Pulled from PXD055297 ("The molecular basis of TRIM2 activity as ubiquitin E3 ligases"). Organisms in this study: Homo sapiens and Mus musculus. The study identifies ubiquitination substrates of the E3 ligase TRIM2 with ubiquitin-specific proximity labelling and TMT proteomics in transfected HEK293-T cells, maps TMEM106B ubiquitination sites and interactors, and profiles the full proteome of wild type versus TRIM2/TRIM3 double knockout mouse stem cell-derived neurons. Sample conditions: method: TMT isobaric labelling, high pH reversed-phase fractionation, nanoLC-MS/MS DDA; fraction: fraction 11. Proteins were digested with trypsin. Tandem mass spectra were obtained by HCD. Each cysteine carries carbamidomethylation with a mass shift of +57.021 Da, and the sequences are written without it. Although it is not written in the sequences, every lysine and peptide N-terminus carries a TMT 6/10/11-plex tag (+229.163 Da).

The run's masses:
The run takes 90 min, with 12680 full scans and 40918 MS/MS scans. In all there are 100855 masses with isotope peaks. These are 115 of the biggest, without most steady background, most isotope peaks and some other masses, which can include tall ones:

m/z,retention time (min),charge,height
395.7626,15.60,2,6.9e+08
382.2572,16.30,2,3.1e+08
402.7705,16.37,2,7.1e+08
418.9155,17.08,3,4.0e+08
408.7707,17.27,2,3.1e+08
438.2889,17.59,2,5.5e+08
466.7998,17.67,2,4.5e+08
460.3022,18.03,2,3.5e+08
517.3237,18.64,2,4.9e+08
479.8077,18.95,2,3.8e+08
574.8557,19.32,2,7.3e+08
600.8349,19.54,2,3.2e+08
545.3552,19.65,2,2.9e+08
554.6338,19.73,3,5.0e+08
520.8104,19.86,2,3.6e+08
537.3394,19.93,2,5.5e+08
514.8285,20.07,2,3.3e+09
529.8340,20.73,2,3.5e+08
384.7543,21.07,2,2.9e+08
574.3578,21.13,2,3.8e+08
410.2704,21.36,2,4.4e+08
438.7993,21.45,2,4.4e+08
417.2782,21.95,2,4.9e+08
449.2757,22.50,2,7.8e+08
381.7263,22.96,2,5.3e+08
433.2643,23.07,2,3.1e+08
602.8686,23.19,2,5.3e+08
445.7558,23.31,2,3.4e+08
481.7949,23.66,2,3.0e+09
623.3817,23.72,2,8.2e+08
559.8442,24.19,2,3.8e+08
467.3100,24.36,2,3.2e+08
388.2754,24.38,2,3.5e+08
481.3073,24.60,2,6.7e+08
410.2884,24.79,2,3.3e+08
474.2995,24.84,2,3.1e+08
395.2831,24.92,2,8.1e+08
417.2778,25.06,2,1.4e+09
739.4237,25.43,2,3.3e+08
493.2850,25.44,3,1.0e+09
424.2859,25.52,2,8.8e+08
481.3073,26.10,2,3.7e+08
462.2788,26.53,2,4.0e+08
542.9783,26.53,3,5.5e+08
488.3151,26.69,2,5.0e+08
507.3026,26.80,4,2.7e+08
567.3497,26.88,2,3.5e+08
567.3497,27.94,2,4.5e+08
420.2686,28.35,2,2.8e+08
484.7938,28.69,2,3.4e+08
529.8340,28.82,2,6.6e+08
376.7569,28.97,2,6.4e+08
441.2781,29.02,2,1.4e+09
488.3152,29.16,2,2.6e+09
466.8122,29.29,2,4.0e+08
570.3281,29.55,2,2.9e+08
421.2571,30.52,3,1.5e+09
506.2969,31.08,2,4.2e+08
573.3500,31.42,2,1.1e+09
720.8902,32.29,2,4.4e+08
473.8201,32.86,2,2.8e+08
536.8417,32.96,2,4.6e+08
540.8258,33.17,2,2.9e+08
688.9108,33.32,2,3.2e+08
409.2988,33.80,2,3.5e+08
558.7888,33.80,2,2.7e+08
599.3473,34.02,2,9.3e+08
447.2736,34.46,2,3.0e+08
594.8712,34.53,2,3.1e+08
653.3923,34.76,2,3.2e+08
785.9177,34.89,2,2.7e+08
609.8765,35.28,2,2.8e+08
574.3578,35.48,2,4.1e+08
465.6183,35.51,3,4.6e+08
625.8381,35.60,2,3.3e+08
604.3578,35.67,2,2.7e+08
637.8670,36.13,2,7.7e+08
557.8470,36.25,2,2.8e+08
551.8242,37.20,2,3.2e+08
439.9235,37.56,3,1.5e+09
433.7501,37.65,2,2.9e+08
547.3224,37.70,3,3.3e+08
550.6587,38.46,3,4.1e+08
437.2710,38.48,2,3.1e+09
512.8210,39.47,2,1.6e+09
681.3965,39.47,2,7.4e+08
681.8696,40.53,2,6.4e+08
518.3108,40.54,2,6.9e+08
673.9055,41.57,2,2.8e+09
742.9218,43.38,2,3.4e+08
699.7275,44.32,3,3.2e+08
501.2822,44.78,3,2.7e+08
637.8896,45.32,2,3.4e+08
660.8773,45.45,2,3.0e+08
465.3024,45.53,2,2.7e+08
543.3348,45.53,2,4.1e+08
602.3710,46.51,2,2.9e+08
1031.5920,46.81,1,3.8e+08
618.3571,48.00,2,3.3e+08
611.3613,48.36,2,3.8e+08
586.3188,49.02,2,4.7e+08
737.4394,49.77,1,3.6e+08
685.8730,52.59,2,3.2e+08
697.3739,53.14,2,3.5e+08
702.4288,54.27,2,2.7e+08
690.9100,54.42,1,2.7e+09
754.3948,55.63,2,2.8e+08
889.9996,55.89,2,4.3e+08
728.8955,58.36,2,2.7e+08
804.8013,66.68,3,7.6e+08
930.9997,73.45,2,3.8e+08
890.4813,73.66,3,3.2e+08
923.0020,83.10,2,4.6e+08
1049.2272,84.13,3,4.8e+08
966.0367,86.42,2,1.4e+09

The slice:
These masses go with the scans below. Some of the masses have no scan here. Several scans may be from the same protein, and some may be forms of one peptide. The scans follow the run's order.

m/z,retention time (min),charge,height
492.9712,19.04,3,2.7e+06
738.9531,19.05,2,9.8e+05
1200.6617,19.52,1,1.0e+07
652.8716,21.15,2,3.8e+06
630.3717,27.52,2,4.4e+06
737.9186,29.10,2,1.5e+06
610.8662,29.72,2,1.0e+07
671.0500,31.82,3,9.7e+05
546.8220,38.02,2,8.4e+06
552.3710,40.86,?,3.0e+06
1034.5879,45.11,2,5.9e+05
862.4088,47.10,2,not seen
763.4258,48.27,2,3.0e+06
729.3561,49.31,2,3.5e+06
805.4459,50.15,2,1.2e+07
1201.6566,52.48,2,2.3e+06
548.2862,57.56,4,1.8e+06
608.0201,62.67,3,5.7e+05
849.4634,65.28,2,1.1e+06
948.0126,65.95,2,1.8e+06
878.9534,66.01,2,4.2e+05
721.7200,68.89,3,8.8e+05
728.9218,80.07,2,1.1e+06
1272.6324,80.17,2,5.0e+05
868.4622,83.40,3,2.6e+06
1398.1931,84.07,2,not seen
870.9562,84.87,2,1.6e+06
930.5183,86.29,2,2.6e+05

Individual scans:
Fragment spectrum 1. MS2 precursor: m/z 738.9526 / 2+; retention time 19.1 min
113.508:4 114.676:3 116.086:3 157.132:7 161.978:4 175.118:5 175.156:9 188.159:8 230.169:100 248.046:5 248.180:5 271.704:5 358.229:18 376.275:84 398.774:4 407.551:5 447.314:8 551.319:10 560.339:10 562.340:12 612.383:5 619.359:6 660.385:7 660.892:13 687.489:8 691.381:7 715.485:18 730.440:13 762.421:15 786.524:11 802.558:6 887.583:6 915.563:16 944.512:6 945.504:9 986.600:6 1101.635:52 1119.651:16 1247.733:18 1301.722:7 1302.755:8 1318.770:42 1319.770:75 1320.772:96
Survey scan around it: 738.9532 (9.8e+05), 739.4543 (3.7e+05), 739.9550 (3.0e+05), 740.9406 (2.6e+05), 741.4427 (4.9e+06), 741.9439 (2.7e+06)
Best hit: QKAEADK, 0.99
Fragment annotation: y1 at 376.275, y3 at 562.340, y4 at 691.381, y5 at 762.421, y6++ at 560.339, b1 at 358.229, b2 at 715.485, b3 at 786.524, b4 at 915.563, b5 at 986.600, b6 at 1101.635, b6++ at 551.319, a2 at 687.489, p-NH3++ at 730.440, whole tag at 230.169

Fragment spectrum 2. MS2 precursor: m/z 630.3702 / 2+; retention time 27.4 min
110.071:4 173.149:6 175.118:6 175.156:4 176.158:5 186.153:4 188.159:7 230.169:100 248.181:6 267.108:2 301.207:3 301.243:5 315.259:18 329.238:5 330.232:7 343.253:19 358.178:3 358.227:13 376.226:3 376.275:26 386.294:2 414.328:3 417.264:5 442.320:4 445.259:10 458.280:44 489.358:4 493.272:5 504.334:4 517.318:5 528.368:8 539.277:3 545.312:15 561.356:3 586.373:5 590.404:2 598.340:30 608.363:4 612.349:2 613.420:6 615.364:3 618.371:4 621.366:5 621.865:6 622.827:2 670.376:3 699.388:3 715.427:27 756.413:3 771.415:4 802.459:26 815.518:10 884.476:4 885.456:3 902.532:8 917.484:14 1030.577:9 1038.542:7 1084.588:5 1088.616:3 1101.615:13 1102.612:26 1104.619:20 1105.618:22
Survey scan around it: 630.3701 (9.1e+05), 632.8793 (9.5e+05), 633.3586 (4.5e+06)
Best hit: IDSPGGQK, 0.99
Fragment annotation: y1 at 376.275, y2 at 504.334, y3 at 561.356, y4 at 618.371, y5 at 715.427, y6 at 802.459, y7 at 917.484, b1 at 343.253, b2 at 458.280, b3 at 545.312, b5 at 699.388, b6 at 756.413, b7 at 884.476, a1 at 315.259, a3 at 517.318, p-H2O++ at 621.366, p-NH3++ at 621.865, whole tag at 230.169

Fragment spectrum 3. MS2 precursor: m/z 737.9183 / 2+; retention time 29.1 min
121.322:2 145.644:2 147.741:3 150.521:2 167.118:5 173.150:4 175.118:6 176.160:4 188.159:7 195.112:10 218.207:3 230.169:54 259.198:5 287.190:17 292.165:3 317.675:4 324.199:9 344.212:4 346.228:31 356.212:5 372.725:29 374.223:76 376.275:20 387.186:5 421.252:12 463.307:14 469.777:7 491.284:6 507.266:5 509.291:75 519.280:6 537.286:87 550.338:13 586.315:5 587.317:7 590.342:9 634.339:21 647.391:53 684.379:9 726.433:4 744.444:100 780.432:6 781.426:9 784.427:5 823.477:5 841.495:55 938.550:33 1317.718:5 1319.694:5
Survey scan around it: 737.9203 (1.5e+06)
Best hit: GSYPPPPSSK, 0.99
Fragment annotation: y1 at 376.275, y2 at 463.307, y3 at 550.338, y4 at 647.391, y5 at 744.444, y5++ at 372.725, y6 at 841.495, y6++ at 421.252, y7 at 938.550, y7++ at 469.777, b1 at 287.190, b2 at 374.223, b3 at 537.286, b4 at 634.339, y5-H2O at 726.433, y9-NH3++ at 586.315, b2-H2O at 356.212, b3-H2O at 519.280, a1 at 259.198, a2 at 346.228, a3 at 509.291, PP-CO internal at 167.118, PP internal at 195.112, PPP internal at 292.165, whole tag at 230.169

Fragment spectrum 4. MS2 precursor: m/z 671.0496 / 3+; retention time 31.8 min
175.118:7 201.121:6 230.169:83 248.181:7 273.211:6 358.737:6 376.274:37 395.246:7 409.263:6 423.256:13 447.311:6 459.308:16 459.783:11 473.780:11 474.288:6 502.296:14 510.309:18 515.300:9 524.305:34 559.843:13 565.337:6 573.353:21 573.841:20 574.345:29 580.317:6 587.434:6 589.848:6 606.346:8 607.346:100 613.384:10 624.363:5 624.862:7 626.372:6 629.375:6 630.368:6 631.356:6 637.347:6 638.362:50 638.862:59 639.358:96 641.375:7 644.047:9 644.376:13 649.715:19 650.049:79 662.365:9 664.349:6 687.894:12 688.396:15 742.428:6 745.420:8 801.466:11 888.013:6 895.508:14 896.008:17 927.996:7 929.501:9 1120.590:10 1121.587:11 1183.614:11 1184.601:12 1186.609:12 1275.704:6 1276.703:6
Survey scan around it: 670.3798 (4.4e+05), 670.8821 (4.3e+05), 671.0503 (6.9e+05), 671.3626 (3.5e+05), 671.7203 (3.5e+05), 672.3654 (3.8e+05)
Best hit: KEETTVEVNM[Oxidation]K, 0.99
Fragment annotation: y1 at 376.274, y3 at 637.347, b1 at 587.434, b2++ at 358.737, b3++ at 423.256, b4++ at 473.780, b5++ at 524.305, b6++ at 573.841, b7 at 1275.704, b7++ at 638.362, b8++ at 687.894, y2-CH4SO at 459.308, y3-CH4SO at 573.353, y5-CH4SO at 801.466, b5-H2O++ at 515.300, b6-NH3++ at 565.337, p-CH4SO+++ at 649.715, whole tag at 230.169, b7++ M+1 at 638.862, b8++ M+1 at 688.396, b7 M+1 at 1276.703

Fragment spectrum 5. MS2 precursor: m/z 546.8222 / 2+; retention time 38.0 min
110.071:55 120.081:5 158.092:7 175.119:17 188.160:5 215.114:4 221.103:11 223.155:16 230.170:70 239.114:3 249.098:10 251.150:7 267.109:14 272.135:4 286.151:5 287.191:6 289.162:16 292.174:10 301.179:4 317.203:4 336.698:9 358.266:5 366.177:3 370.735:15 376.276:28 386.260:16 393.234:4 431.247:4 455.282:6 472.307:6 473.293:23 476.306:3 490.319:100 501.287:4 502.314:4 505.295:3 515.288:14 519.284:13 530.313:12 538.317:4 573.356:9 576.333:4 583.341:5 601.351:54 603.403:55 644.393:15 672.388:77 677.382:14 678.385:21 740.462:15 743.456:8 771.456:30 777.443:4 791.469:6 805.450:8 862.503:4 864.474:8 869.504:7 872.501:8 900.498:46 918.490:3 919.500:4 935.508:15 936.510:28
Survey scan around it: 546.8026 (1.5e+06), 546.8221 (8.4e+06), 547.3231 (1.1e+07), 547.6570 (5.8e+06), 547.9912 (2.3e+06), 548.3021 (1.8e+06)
Best hit: SGGVFIAGR, 0.90
Fragment annotation: y1 at 175.119, b1 at 317.203, b3 at 431.247, b4 at 530.313, b5 at 677.382, y1-NH3 at 158.092, y2-NH3 at 215.114, y3-NH3 at 286.151, imm F at 120.081, whole tag at 230.170

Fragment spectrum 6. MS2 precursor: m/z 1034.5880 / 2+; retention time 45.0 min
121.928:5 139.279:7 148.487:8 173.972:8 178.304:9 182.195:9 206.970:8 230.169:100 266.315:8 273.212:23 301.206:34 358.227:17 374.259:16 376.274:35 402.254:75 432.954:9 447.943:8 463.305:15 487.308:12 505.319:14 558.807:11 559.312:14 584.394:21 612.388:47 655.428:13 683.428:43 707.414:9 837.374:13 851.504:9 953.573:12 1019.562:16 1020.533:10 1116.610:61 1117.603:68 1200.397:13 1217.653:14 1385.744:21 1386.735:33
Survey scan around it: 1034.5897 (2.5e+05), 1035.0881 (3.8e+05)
Best hit: ATPLAPATPPSQTTEK, 0.99
Fragment annotation: y1 at 376.274, y2 at 505.319, y4 at 707.414, y7 at 1019.562, y8 at 1116.610, y8++ at 558.807, y9 at 1217.653, y11 at 1385.744, b1 at 301.206, b2 at 402.254, b4 at 612.388, b5 at 683.428, y2-H2O at 487.308, a1 at 273.212, a2 at 374.259, a4 at 584.394, a5 at 655.428, whole tag at 230.169, y8++ M+1 at 559.312, y11 M+1 at 1386.735

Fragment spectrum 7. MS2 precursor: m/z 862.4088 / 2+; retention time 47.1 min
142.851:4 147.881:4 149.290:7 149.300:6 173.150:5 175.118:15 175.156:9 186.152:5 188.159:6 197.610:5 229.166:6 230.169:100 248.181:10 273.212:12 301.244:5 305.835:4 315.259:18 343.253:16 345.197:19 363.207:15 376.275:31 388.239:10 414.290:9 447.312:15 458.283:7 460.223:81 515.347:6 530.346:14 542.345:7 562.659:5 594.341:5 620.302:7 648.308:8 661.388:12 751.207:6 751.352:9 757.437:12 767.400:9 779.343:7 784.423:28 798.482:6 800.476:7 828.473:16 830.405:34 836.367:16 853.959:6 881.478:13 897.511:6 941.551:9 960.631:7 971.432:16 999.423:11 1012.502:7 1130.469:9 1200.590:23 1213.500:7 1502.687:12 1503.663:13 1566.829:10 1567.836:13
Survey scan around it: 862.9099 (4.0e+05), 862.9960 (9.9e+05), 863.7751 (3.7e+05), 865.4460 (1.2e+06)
Best hit: DN[Deamidated]STMGYMM[Oxidation]AK, 0.98
Fragment annotation: y1 at 376.275, y2 at 447.312, y3 at 594.341, b1 at 345.197, b2 at 460.223, b4 at 648.308, b5 at 779.343, b6 at 836.367, b7 at 999.423, b8 at 1130.469, y3-CH4SO at 530.346, y4-CH4SO at 661.388, y6-CH4SO at 881.478, y9-CH4SO at 1200.590, b9-CH4SO at 1213.500, a5 at 751.352, a7 at 971.432, p-CH4SO++ at 830.405, whole tag at 230.169

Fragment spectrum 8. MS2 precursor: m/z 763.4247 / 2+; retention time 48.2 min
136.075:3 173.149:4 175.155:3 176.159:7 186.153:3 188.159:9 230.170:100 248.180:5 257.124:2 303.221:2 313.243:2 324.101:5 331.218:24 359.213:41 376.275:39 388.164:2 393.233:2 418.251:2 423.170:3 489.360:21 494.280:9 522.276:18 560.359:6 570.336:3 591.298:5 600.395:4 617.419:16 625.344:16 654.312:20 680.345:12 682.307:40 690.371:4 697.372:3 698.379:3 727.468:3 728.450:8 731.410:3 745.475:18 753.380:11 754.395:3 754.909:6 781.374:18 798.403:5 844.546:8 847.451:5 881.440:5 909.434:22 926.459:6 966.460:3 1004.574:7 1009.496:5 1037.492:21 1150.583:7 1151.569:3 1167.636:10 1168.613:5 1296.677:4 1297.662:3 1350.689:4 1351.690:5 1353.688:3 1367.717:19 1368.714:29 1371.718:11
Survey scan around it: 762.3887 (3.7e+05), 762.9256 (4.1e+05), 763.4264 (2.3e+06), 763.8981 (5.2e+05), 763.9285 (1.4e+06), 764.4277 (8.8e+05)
Best hit: EYCVQQLK, 0.99
Fragment annotation: y1 at 376.275, y2 at 489.360, y3 at 617.419, y4 at 745.475, y5 at 844.546, y6 at 1004.574, y7 at 1167.636, b1 at 359.213, b2 at 522.276, b3 at 682.307, b4 at 781.374, b5 at 909.434, b6 at 1037.492, b7 at 1150.583, y3-NH3 at 600.395, y4-H2O at 727.468, y4-NH3 at 728.450, a1 at 331.218, a2 at 494.280, a3 at 654.312, a4 at 753.380, a5 at 881.440, a6 at 1009.496, p-NH3++ at 754.909, QQ internal at 257.124, YC internal at 324.101, CVQ internal at 388.164, YCV internal at 423.170, imm Y at 136.075, whole tag at 230.170

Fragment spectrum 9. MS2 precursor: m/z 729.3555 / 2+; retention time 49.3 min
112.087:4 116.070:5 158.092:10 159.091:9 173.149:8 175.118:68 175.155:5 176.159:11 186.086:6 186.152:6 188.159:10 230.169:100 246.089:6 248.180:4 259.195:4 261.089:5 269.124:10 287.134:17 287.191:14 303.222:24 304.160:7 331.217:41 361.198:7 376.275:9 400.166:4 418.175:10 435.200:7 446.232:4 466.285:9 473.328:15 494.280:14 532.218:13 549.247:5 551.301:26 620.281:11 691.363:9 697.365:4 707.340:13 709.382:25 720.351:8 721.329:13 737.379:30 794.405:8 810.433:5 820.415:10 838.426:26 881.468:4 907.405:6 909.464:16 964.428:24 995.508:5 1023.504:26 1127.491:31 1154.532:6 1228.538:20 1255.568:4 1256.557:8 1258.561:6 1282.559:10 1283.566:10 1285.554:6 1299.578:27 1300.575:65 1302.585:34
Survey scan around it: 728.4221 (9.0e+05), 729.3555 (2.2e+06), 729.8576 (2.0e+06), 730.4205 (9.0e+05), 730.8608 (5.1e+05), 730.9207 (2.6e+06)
Best hit: TYGWTANMER, 0.99
Fragment annotation: y1 at 175.118, y2 at 304.160, y3 at 435.200, y4 at 549.247, y5 at 620.281, y6 at 721.329, y7 at 907.405, y8 at 964.428, y9 at 1127.491, b1 at 331.217, b2 at 494.280, b3 at 551.301, b4 at 737.379, b5 at 838.426, b6 at 909.464, b7 at 1023.504, y1-NH3 at 158.092, y2-NH3 at 287.134, y3-NH3 at 418.175, y4-NH3 at 532.218, b5-H2O at 820.415, a1 at 303.222, a2 at 466.285, a4 at 709.382, a5 at 810.433, a6 at 881.468, a7 at 995.508, p-H2O++ at 720.351, AN internal at 186.086, NM internal at 246.089, ME internal at 261.089, imm R-NH3 at 112.087, imm W at 159.091, whole tag at 230.169

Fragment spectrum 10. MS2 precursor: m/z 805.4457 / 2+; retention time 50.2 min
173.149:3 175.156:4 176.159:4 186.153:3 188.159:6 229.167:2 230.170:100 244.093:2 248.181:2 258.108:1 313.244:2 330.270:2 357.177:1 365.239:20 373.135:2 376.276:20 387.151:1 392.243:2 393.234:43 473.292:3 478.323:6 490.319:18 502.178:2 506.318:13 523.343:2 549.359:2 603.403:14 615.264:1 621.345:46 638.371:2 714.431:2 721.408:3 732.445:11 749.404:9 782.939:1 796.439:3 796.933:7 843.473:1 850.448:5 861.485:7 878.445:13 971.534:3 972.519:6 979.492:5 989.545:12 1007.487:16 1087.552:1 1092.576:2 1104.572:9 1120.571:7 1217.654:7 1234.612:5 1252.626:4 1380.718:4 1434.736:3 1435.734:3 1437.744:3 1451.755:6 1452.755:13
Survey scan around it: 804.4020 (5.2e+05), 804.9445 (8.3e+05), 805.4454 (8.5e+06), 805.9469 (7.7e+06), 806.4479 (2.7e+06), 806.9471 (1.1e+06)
Best hit: YIDQEELNK, 0.99
Fragment annotation: y1 at 376.276, y2 at 490.319, y3 at 603.403, y4 at 732.445, y5 at 861.485, y6 at 989.545, y7 at 1104.572, y8 at 1217.654, b1 at 393.234, b2 at 506.318, b3 at 621.345, b4 at 749.404, b5 at 878.445, b6 at 1007.487, b7 at 1120.571, b8 at 1234.612, y2-NH3 at 473.292, y4-H2O at 714.431, y5-H2O at 843.473, y6-H2O at 971.534, y6-NH3 at 972.519, y7-NH3 at 1087.552, a1 at 365.239, a2 at 478.323, a4 at 721.408, a5 at 850.448, a6 at 979.492, a7 at 1092.576, p-H2O++ at 796.439, p-NH3++ at 796.933, DQ internal at 244.093, QE internal at 258.108, IDQ internal at 357.177, DQE internal at 373.135, QEE internal at 387.151, DQEE internal at 502.178, whole tag at 230.170

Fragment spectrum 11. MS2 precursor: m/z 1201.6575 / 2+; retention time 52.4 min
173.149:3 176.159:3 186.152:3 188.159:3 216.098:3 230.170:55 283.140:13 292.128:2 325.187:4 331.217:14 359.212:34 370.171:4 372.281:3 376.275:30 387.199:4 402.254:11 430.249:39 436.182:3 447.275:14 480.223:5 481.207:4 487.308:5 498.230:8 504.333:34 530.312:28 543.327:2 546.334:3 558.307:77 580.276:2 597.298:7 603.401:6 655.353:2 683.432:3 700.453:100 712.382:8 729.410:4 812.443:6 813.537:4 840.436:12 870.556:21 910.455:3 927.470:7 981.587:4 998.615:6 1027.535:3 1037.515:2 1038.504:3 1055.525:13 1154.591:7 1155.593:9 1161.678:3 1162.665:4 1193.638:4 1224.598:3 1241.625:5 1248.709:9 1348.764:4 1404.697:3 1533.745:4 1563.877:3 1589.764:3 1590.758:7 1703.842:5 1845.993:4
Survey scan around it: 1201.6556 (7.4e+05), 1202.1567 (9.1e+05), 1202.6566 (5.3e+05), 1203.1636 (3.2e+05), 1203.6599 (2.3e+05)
Best hit: EAQPGQSQVSYQGLPVQK, 0.99
Fragment annotation: y1 at 376.275, y2 at 504.333, y3 at 603.401, y4 at 700.453, y5 at 813.537, y6 at 870.556, y7 at 998.615, y8 at 1161.678, y9 at 1248.709, b1 at 359.212, b2 at 430.249, b3 at 558.307, b4 at 655.353, b5 at 712.382, b6 at 840.436, b7 at 927.470, b8 at 1055.525, b9 at 1154.591, b10 at 1241.625, b11 at 1404.697, b13 at 1589.764, y2-NH3 at 487.308, y4-NH3 at 683.432, y7-NH3 at 981.587, y11-H2O++ at 729.410, b8-H2O at 1037.515, b8-NH3 at 1038.504, b10-NH3 at 1224.598, a1 at 331.217, a2 at 402.254, a3 at 530.312, a6 at 812.443, a8 at 1027.535, QS internal at 216.098, QPG internal at 283.140, YQ internal at 292.128, PVQ internal at 325.187, PGQS internal at 370.171, SYQG internal at 436.182, PGQSQ internal at 498.230, PGQSQV internal at 597.298, whole tag at 230.170, b9 M+1 at 1155.593

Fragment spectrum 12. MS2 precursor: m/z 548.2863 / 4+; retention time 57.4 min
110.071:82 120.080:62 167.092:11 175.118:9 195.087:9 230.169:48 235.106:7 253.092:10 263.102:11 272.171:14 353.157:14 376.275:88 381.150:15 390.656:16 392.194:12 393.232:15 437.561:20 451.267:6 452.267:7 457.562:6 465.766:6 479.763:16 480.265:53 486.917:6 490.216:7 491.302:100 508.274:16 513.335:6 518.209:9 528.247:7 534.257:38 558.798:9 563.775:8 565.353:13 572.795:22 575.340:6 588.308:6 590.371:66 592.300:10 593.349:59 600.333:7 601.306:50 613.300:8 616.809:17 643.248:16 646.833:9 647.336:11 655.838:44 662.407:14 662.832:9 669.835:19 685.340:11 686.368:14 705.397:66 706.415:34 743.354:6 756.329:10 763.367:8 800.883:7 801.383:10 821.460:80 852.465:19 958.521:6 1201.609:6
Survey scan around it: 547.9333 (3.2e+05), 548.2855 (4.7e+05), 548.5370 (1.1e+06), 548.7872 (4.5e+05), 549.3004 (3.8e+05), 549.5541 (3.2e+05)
Best hit: YSLLDHGEGHFDVDK, 0.99
Fragment annotation: y1 at 376.275, y2 at 491.302, y3 at 590.371, y4 at 705.397, y5 at 852.465, y9++ at 616.809, y10++ at 685.340, b1 at 393.232, b2 at 480.265, b3 at 593.349, b5 at 821.460, b6 at 958.521, b6++ at 479.763, b7++ at 508.274, b8++ at 572.795, b9 at 1201.609, b9++ at 601.306, b10++ at 669.835, b12++ at 800.883, b12+++ at 534.257, b3-H2O at 575.340, b9-H2O++ at 592.300, a2 at 452.267, a3 at 565.353, HG-CO internal at 167.092, HG internal at 195.087, FD-CO internal at 235.106, DH internal at 253.092, FD internal at 263.102, HGEG internal at 381.150, imm H at 110.071, imm F at 120.080, whole tag at 230.169, b12++ M+1 at 801.383

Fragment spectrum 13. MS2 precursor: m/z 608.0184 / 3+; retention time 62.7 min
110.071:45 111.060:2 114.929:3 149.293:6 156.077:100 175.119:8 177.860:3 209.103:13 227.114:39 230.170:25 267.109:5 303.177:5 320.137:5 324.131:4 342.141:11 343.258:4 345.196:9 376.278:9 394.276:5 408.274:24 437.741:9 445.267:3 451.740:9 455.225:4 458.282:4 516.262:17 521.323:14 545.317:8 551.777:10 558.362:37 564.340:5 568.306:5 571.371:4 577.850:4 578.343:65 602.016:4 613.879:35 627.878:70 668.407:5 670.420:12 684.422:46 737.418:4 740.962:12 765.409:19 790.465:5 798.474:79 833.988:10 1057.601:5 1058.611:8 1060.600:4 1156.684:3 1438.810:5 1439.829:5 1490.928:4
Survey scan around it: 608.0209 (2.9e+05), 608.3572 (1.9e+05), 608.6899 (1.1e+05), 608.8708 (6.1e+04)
Best hit: DLKPENVLLDAH, 0.99
Fragment annotation: y1 at 156.077, y2 at 227.114, y3 at 342.141, y4 at 455.225, y5 at 568.306, b1 at 345.196, b2 at 458.282, b3++ at 408.274, b5++ at 521.323, b6++ at 578.343, b7++ at 627.878, b8++ at 684.422, b9++ at 740.962, b10++ at 798.474, b11++ at 833.988, y2-H2O at 209.103, y3-H2O at 324.131, p-H2O+++ at 602.016, imm H at 110.071, whole tag at 230.170

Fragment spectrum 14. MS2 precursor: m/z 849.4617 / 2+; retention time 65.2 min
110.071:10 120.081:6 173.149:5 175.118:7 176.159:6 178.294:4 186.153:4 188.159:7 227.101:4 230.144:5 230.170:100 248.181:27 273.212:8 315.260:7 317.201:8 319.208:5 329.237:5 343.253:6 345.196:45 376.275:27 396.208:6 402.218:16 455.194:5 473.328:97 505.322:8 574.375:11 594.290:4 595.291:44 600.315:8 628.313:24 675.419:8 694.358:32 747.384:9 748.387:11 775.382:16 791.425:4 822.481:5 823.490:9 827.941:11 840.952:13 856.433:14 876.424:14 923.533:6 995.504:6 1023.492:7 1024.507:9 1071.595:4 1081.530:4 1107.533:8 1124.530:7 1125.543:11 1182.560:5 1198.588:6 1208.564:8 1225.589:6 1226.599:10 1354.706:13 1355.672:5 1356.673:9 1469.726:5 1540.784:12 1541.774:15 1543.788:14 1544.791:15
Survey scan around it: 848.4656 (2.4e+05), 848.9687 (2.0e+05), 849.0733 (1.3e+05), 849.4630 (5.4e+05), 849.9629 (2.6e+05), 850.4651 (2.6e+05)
Best hit: DGPEFTFTTPK, 0.99
Fragment annotation: y1 at 376.275, y2 at 473.328, y3 at 574.375, y4 at 675.419, y5 at 822.481, y6 at 923.533, b1 at 345.196, b2 at 402.218, b4 at 628.313, b5 at 775.382, b6 at 876.424, b7 at 1023.492, b8 at 1124.530, b9 at 1225.589, a1 at 317.201, a4 at 600.315, a5 at 747.384, a7 at 995.504, p-NH3++ at 840.952, imm F at 120.081, whole tag at 230.170

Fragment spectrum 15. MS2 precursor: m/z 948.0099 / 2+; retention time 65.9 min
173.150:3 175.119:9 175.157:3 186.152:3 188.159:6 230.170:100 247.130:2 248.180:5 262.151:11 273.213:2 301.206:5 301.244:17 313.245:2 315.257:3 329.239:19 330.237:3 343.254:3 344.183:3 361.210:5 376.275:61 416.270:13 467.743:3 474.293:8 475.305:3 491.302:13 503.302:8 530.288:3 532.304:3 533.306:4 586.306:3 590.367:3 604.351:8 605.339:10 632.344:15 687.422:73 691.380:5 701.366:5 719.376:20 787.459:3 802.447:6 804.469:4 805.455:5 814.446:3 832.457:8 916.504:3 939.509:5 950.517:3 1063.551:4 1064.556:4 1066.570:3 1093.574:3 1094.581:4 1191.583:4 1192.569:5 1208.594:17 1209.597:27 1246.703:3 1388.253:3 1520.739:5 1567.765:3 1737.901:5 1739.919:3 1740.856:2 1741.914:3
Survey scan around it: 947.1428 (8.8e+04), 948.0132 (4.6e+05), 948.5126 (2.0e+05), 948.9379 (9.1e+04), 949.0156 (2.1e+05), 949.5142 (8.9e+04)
Best hit: VSSESINFDPVDK, 0.99
Fragment annotation: y1 at 376.275, y2 at 491.302, y3 at 590.367, y4 at 687.422, y5 at 802.447, y7 at 1063.551, b1 at 329.239, b2 at 416.270, b3 at 503.302, b4 at 632.344, b5 at 719.376, b6 at 832.457, b8 at 1093.574, b9 at 1208.594, b5-H2O at 701.366, b6-H2O at 814.446, b9-NH3 at 1191.583, a1 at 301.244, a3 at 475.305, a4 at 604.351, a5 at 691.380, a6 at 804.469, whole tag at 230.170, y7 M+1 at 1064.556

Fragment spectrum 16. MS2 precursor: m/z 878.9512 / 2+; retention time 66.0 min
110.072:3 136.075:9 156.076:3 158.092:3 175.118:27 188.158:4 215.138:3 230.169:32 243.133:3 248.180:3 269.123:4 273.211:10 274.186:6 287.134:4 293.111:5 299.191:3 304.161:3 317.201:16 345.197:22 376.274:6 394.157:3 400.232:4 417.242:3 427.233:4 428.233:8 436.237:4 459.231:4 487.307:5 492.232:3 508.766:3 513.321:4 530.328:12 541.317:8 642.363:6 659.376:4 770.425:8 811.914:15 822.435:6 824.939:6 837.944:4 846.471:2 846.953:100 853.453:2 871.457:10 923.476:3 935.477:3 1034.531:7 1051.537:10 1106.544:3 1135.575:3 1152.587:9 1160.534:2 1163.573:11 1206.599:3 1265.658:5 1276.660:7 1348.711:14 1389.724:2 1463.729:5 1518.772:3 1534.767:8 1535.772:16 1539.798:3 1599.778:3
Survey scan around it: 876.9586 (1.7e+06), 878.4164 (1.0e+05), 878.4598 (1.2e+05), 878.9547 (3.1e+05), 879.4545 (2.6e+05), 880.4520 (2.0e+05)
Best hit: DM[Oxidation]LTQTYELIER, 0.99
Fragment annotation: y1 at 175.118, y2 at 304.161, y3 at 417.242, y4 at 530.328, y5 at 659.376, y6 at 822.435, y7 at 923.476, y8 at 1051.537, y9 at 1152.587, y10 at 1265.658, b1 at 345.197, b2 at 492.232, b6 at 935.477, y1-NH3 at 158.092, y2-NH3 at 287.134, y11-CH4SO at 1348.711, b2-CH4SO at 428.233, b3-CH4SO at 541.317, b4-CH4SO at 642.363, b5-CH4SO at 770.425, b7-CH4SO at 1034.531, b8-CH4SO at 1163.573, b9-CH4SO at 1276.660, a1 at 317.201, p-CH4SO++ at 846.953, TYE internal at 394.157, imm Y at 136.075, whole tag at 230.169

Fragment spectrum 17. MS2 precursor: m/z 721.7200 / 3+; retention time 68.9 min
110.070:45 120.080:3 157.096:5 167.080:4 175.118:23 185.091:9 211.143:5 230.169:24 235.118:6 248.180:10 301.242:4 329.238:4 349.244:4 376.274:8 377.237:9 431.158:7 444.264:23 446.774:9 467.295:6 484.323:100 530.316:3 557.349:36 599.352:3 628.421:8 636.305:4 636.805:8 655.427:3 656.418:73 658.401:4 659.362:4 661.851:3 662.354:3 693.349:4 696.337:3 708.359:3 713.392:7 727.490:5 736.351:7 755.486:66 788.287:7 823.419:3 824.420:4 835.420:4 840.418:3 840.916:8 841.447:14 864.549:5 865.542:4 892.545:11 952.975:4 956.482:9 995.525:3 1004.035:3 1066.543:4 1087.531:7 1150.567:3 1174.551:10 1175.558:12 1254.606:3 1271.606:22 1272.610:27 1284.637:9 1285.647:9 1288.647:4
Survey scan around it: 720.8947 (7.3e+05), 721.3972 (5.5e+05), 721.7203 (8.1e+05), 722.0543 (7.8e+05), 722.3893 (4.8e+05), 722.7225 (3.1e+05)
Best hit: VDLVVHPSMDQNDPLVR, 0.99
Fragment annotation: y1 at 175.118, y4 at 484.323, y5 at 599.352, y6 at 713.392, y7 at 841.447, y8 at 956.482, y9 at 1087.531, y10 at 1174.551, y11 at 1271.606, y11++ at 636.305, b1 at 329.238, b2 at 444.264, b3 at 557.349, b4 at 656.418, b5 at 755.486, b6 at 892.545, b6++ at 446.774, b10++ at 661.851, b13++ at 840.418, y4-NH3 at 467.295, y7-NH3 at 824.420, a1 at 301.242, a4 at 628.421, a5 at 727.490, a6 at 864.549, PS-CO internal at 157.096, PS-H2O internal at 167.080, PS internal at 185.091, PL internal at 211.143, HP internal at 235.118, PSMD internal at 431.158, imm H at 110.070, whole tag at 230.169, b10++ M+1 at 662.354, y10 M+1 at 1175.558, y11 M+1 at 1272.610

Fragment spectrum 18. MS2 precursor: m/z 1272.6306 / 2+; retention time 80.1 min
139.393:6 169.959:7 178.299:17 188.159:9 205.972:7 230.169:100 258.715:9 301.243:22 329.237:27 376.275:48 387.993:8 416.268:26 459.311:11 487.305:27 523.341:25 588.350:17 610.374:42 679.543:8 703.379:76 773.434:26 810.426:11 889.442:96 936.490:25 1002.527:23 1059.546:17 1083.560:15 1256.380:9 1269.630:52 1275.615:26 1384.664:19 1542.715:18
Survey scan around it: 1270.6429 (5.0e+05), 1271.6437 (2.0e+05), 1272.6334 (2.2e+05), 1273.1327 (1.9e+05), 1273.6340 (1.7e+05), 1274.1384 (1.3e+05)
Best hit: VSATDADIGTN[Deamidated]GEFYYSFK, 0.99
Fragment annotation: y1 at 376.275, y2 at 523.341, y3 at 610.374, y4 at 773.434, y5 at 936.490, y6 at 1083.560, y8 at 1269.630, y9 at 1384.664, y11 at 1542.715, b1 at 329.237, b2 at 416.268, b3 at 487.305, b4 at 588.350, b5 at 703.379, b7 at 889.442, b8 at 1002.527, b9 at 1059.546, b11 at 1275.615, a1 at 301.243, a3 at 459.311, whole tag at 230.169

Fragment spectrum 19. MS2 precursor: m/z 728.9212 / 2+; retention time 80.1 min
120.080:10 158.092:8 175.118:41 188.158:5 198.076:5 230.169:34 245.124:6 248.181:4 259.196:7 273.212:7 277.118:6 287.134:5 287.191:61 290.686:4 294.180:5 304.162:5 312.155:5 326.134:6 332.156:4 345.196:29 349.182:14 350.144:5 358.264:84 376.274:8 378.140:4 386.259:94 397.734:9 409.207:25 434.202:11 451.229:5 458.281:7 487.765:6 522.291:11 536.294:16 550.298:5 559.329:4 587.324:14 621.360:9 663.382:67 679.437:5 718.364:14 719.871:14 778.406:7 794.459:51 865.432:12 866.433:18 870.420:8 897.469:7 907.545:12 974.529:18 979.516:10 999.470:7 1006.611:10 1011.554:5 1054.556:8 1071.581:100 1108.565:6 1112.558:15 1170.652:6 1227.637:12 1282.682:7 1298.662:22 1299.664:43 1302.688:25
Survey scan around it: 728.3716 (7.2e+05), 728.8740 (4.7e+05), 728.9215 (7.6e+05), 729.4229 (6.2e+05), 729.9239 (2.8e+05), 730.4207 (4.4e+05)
Best hit: GVPPVDIVFER, 0.99
Fragment annotation: y1 at 175.118, y2 at 304.162, y3 at 451.229, y4 at 550.298, y5 at 663.382, y6 at 778.406, y8 at 974.529, y8++ at 487.765, y9 at 1071.581, y9++ at 536.294, y10 at 1170.652, b1 at 287.191, b2 at 386.259, b5 at 679.437, b6 at 794.459, b7 at 907.545, b8 at 1006.611, y1-NH3 at 158.092, y2-NH3 at 287.134, y3-NH3 at 434.202, y9-NH3 at 1054.556, a1 at 259.196, a2 at 358.264, FE internal at 277.118, VPP internal at 294.180, PVD internal at 312.155, PPVD internal at 409.207, PPVDI internal at 522.291, PPVDIV internal at 621.360, imm F at 120.080, whole tag at 230.169
Probable second peptide in the scan: DIEMFLESSR, charge 2, m/z 728.37; its peaks: y3 at 349.182, b2 at 458.281, b3 at 587.324, b4 at 718.364, b5 at 865.432

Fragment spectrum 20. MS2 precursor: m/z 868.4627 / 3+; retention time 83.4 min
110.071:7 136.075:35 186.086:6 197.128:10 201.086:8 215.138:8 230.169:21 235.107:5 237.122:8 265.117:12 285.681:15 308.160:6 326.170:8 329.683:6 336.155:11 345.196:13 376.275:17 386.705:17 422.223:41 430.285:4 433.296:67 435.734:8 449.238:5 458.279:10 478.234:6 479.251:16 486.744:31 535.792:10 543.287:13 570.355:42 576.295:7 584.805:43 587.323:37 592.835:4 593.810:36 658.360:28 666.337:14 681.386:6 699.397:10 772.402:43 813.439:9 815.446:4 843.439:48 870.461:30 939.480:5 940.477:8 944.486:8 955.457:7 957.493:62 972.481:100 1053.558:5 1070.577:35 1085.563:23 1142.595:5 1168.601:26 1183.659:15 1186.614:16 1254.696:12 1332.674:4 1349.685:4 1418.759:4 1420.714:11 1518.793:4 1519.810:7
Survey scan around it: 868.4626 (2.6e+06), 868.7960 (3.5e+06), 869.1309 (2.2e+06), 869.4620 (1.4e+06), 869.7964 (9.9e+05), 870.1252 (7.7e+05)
Best hit: DIEANAEITYAIISGNEHGK, 0.99
Fragment annotation: y1 at 376.275, y2 at 433.296, y3 at 570.355, y3++ at 285.681, y4 at 699.397, y5 at 813.439, y6 at 870.461, y6++ at 435.734, y7 at 957.493, y7++ at 479.251, y8 at 1070.577, y8++ at 535.792, y9 at 1183.659, y10 at 1254.696, b1 at 345.196, b2 at 458.279, b3 at 587.323, b4 at 658.360, b5 at 772.402, b6 at 843.439, b7 at 972.481, b8 at 1085.563, b9 at 1186.614, b10 at 1349.685, b11 at 1420.714, y4-H2O at 681.386, y7-H2O at 939.480, y8-NH3 at 1053.558, b7-NH3 at 955.457, b9-H2O at 1168.601, a2 at 430.285, a6 at 815.446, a7 at 944.486, AN internal at 186.086, IT-H2O internal at 197.128, EA internal at 201.086, IT internal at 215.138, YA internal at 235.107, TY-CO internal at 237.122, TY internal at 265.117, TYA internal at 336.155, ITYA internal at 449.238, imm H at 110.071, imm Y at 136.075, whole tag at 230.169

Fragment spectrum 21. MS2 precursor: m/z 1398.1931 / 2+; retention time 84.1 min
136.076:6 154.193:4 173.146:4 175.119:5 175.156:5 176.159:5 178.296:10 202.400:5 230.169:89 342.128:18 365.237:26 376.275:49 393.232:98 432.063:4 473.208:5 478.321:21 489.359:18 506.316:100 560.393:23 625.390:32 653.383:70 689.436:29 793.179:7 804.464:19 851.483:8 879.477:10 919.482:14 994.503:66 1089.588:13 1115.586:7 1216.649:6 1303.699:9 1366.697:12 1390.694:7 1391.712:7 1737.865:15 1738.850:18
Best hit: YLFPEDPSYSSTM[Oxidation]IDDEALK, 0.99
Fragment annotation: y1 at 376.275, y2 at 489.359, y3 at 560.393, y4 at 689.436, y5 at 804.464, y6 at 919.482, b1 at 393.232, b2 at 506.316, b3 at 653.383, b5 at 879.477, b6 at 994.503, y9-CH4SO at 1216.649, y14-CH4SO at 1737.865, a1 at 365.237, a2 at 478.321, a3 at 625.390, a5 at 851.483, PED internal at 342.128, imm Y at 136.076, whole tag at 230.169

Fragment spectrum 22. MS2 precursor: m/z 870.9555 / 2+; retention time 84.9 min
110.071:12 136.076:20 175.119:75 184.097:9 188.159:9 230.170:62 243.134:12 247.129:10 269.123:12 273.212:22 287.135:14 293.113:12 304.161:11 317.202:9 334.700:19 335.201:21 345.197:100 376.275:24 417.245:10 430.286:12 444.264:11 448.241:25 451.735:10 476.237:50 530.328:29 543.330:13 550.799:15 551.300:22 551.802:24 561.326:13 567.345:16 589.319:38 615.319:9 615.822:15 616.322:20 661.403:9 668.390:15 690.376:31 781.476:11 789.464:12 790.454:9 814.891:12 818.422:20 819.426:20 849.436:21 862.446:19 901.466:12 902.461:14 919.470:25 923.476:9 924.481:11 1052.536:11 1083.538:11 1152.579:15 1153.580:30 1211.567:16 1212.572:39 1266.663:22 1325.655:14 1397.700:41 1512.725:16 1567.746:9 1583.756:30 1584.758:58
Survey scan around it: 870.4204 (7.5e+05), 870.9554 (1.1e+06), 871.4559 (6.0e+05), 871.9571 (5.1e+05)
Relative to scan 16, this peptide measures about 15.99 Da lighter. Recurring here: scan 16's b1, y1, y2, y3, y4, y7 and y9. Shifted by that mass: scan 16's b2 to 476.237, b6 to 919.470.
Best hit: DMLTQTYELIER, 0.99
Fragment annotation: y1 at 175.119, y2 at 304.161, y3 at 417.245, y4 at 530.328, y7 at 923.476, y9 at 1152.579, b1 at 345.197, b2 at 476.237, b3 at 589.319, b4 at 690.376, b5 at 818.422, b6 at 919.470, b8 at 1211.567, y2-NH3 at 287.135, b6-H2O at 901.466, b6-NH3 at 902.461, a1 at 317.202, a2 at 448.241, a3 at 561.326, p-NH3++ at 862.446, EL internal at 243.134, YE internal at 293.113, imm Y at 136.076, whole tag at 230.170, b5 M+1 at 819.426

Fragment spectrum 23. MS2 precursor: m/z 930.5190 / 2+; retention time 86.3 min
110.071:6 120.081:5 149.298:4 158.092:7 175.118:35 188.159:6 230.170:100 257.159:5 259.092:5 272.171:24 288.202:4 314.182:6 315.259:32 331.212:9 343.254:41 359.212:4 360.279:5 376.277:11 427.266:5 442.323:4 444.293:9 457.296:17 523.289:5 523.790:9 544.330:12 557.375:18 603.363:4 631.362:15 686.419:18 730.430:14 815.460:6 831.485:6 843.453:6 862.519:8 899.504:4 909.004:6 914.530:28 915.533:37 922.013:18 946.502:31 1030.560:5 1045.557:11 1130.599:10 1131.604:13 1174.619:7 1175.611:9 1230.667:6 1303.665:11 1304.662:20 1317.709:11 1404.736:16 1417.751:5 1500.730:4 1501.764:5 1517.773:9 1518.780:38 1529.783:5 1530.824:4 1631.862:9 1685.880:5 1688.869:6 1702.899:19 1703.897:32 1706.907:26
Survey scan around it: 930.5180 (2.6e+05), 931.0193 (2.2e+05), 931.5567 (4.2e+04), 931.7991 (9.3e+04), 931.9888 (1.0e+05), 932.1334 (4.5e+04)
Best hit: INSSVTDVEEIIGVR, 0.99
Fragment annotation: y1 at 175.118, y3 at 331.212, y4 at 444.293, y5 at 557.375, y6 at 686.419, y7 at 815.460, y8 at 914.530, y10 at 1130.599, y14 at 1517.773, b1 at 343.254, b2 at 457.296, b3 at 544.330, b4 at 631.362, b5 at 730.430, b6 at 831.485, b7 at 946.502, b9 at 1174.619, b10 at 1303.665, y1-NH3 at 158.092, y2-NH3 at 257.159, y3-NH3 at 314.182, y4-NH3 at 427.266, a1 at 315.259, a4 at 603.363, p-NH3++ at 922.013, EE internal at 259.092, whole tag at 230.170, y10 M+1 at 1131.604

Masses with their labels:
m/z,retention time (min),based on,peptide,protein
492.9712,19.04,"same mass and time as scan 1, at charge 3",QKAEADK,Hsp90ab1 (or a close relative)
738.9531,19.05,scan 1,QKAEADK,Hsp90ab1 (or a close relative)
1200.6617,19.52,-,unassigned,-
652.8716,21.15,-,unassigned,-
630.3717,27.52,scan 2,IDSPGGQK,Ltbp1
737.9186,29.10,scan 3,GSYPPPPSSK,Galc
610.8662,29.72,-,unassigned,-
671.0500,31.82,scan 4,KEETTVEVNM[Oxidation]K,Dhx29
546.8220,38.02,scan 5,SGGVFIAGR,Galc
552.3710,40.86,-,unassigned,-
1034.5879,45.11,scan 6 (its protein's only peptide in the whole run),ATPLAPATPPSQTTEK,Zfp212 (rests on one peptide)
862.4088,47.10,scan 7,DN[Deamidated]STMGYMM[Oxidation]AK,Hsp90ab1 (or a close relative)
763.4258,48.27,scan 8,EYCVQQLK,Hsp90ab1 (or a close relative)
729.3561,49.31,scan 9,TYGWTANMER,Hsp90ab1 (or a close relative)
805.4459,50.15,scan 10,YIDQEELNK,Hsp90ab1 (or a close relative)
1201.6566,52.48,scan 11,EAQPGQSQVSYQGLPVQK,Ltbp1
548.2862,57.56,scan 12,YSLLDHGEGHFDVDK,Fat1
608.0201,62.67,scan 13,DLKPENVLLDAH,Prkaa1 (or a close relative)
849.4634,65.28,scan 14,DGPEFTFTTPK,Il6st
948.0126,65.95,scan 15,VSSESINFDPVDK,Il6st
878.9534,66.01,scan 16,DM[Oxidation]LTQTYELIER,Gtf3c1
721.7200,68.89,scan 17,VDLVVHPSMDQNDPLVR,Gtf3c1
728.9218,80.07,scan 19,GVPPVDIVFER,Gtf3c1
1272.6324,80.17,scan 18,VSATDADIGTN[Deamidated]GEFYYSFK,Fat1
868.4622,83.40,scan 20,DIEANAEITYAIISGNEHGK,Fat1
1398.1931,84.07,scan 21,YLFPEDPSYSSTM[Oxidation]IDDEALK,Prkaa1
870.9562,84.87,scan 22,DMLTQTYELIER,Gtf3c1
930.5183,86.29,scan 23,INSSVTDVEEIIGVR,Fat1

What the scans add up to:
- Scans 1, 7, 8, 9 and 10: 5 peptides of Heat shock protein HSP 90-beta (Hsp90ab1, P11499). These scans cover residues 276-284, 519-526, 595-604, 613-623 and 640-646 of its 724 residues. Each could also come from a close relative.
- Scans 2 and 11: 2 peptides of Latent-transforming growth factor beta-binding protein 1 (Ltbp1, Q8CG19). These scans cover residues 495-502 and 505-522 of its 1712 residues.
- Scans 3 and 5: 2 peptides of Galactocerebrosidase (Galc, P54818). These scans cover residues 475-484 and 572-580 of its 684 residues.
- Scans 12, 18, 20 and 23: 4 peptides of FAT atypical cadherin 1 (Fat1, A0A1L1SQU7). These scans cover residues 172-190, 965-979, 3283-3302 and 3740-3754 of its 4645 residues.
- Scans 13 and 21: 2 peptides of 5'-AMP-activated protein kinase catalytic subunit alpha-1 (Prkaa1, Q5EG47). These scans cover residues 150-161 and 286-305 of its 559 residues. 1 of the peptides could also come from a close relative.
- Scans 14 and 15: 2 peptides of Interleukin-6 receptor subunit beta (Il6st, Q00560). These scans cover residues 205-217 and 600-610 of its 917 residues.
- Scans 16, 17, 19 and 22: 3 peptides of General transcription factor 3C polypeptide 1 (Gtf3c1, Q8K284). These scans cover residues 359-381 and 688-704 of its 2101 residues.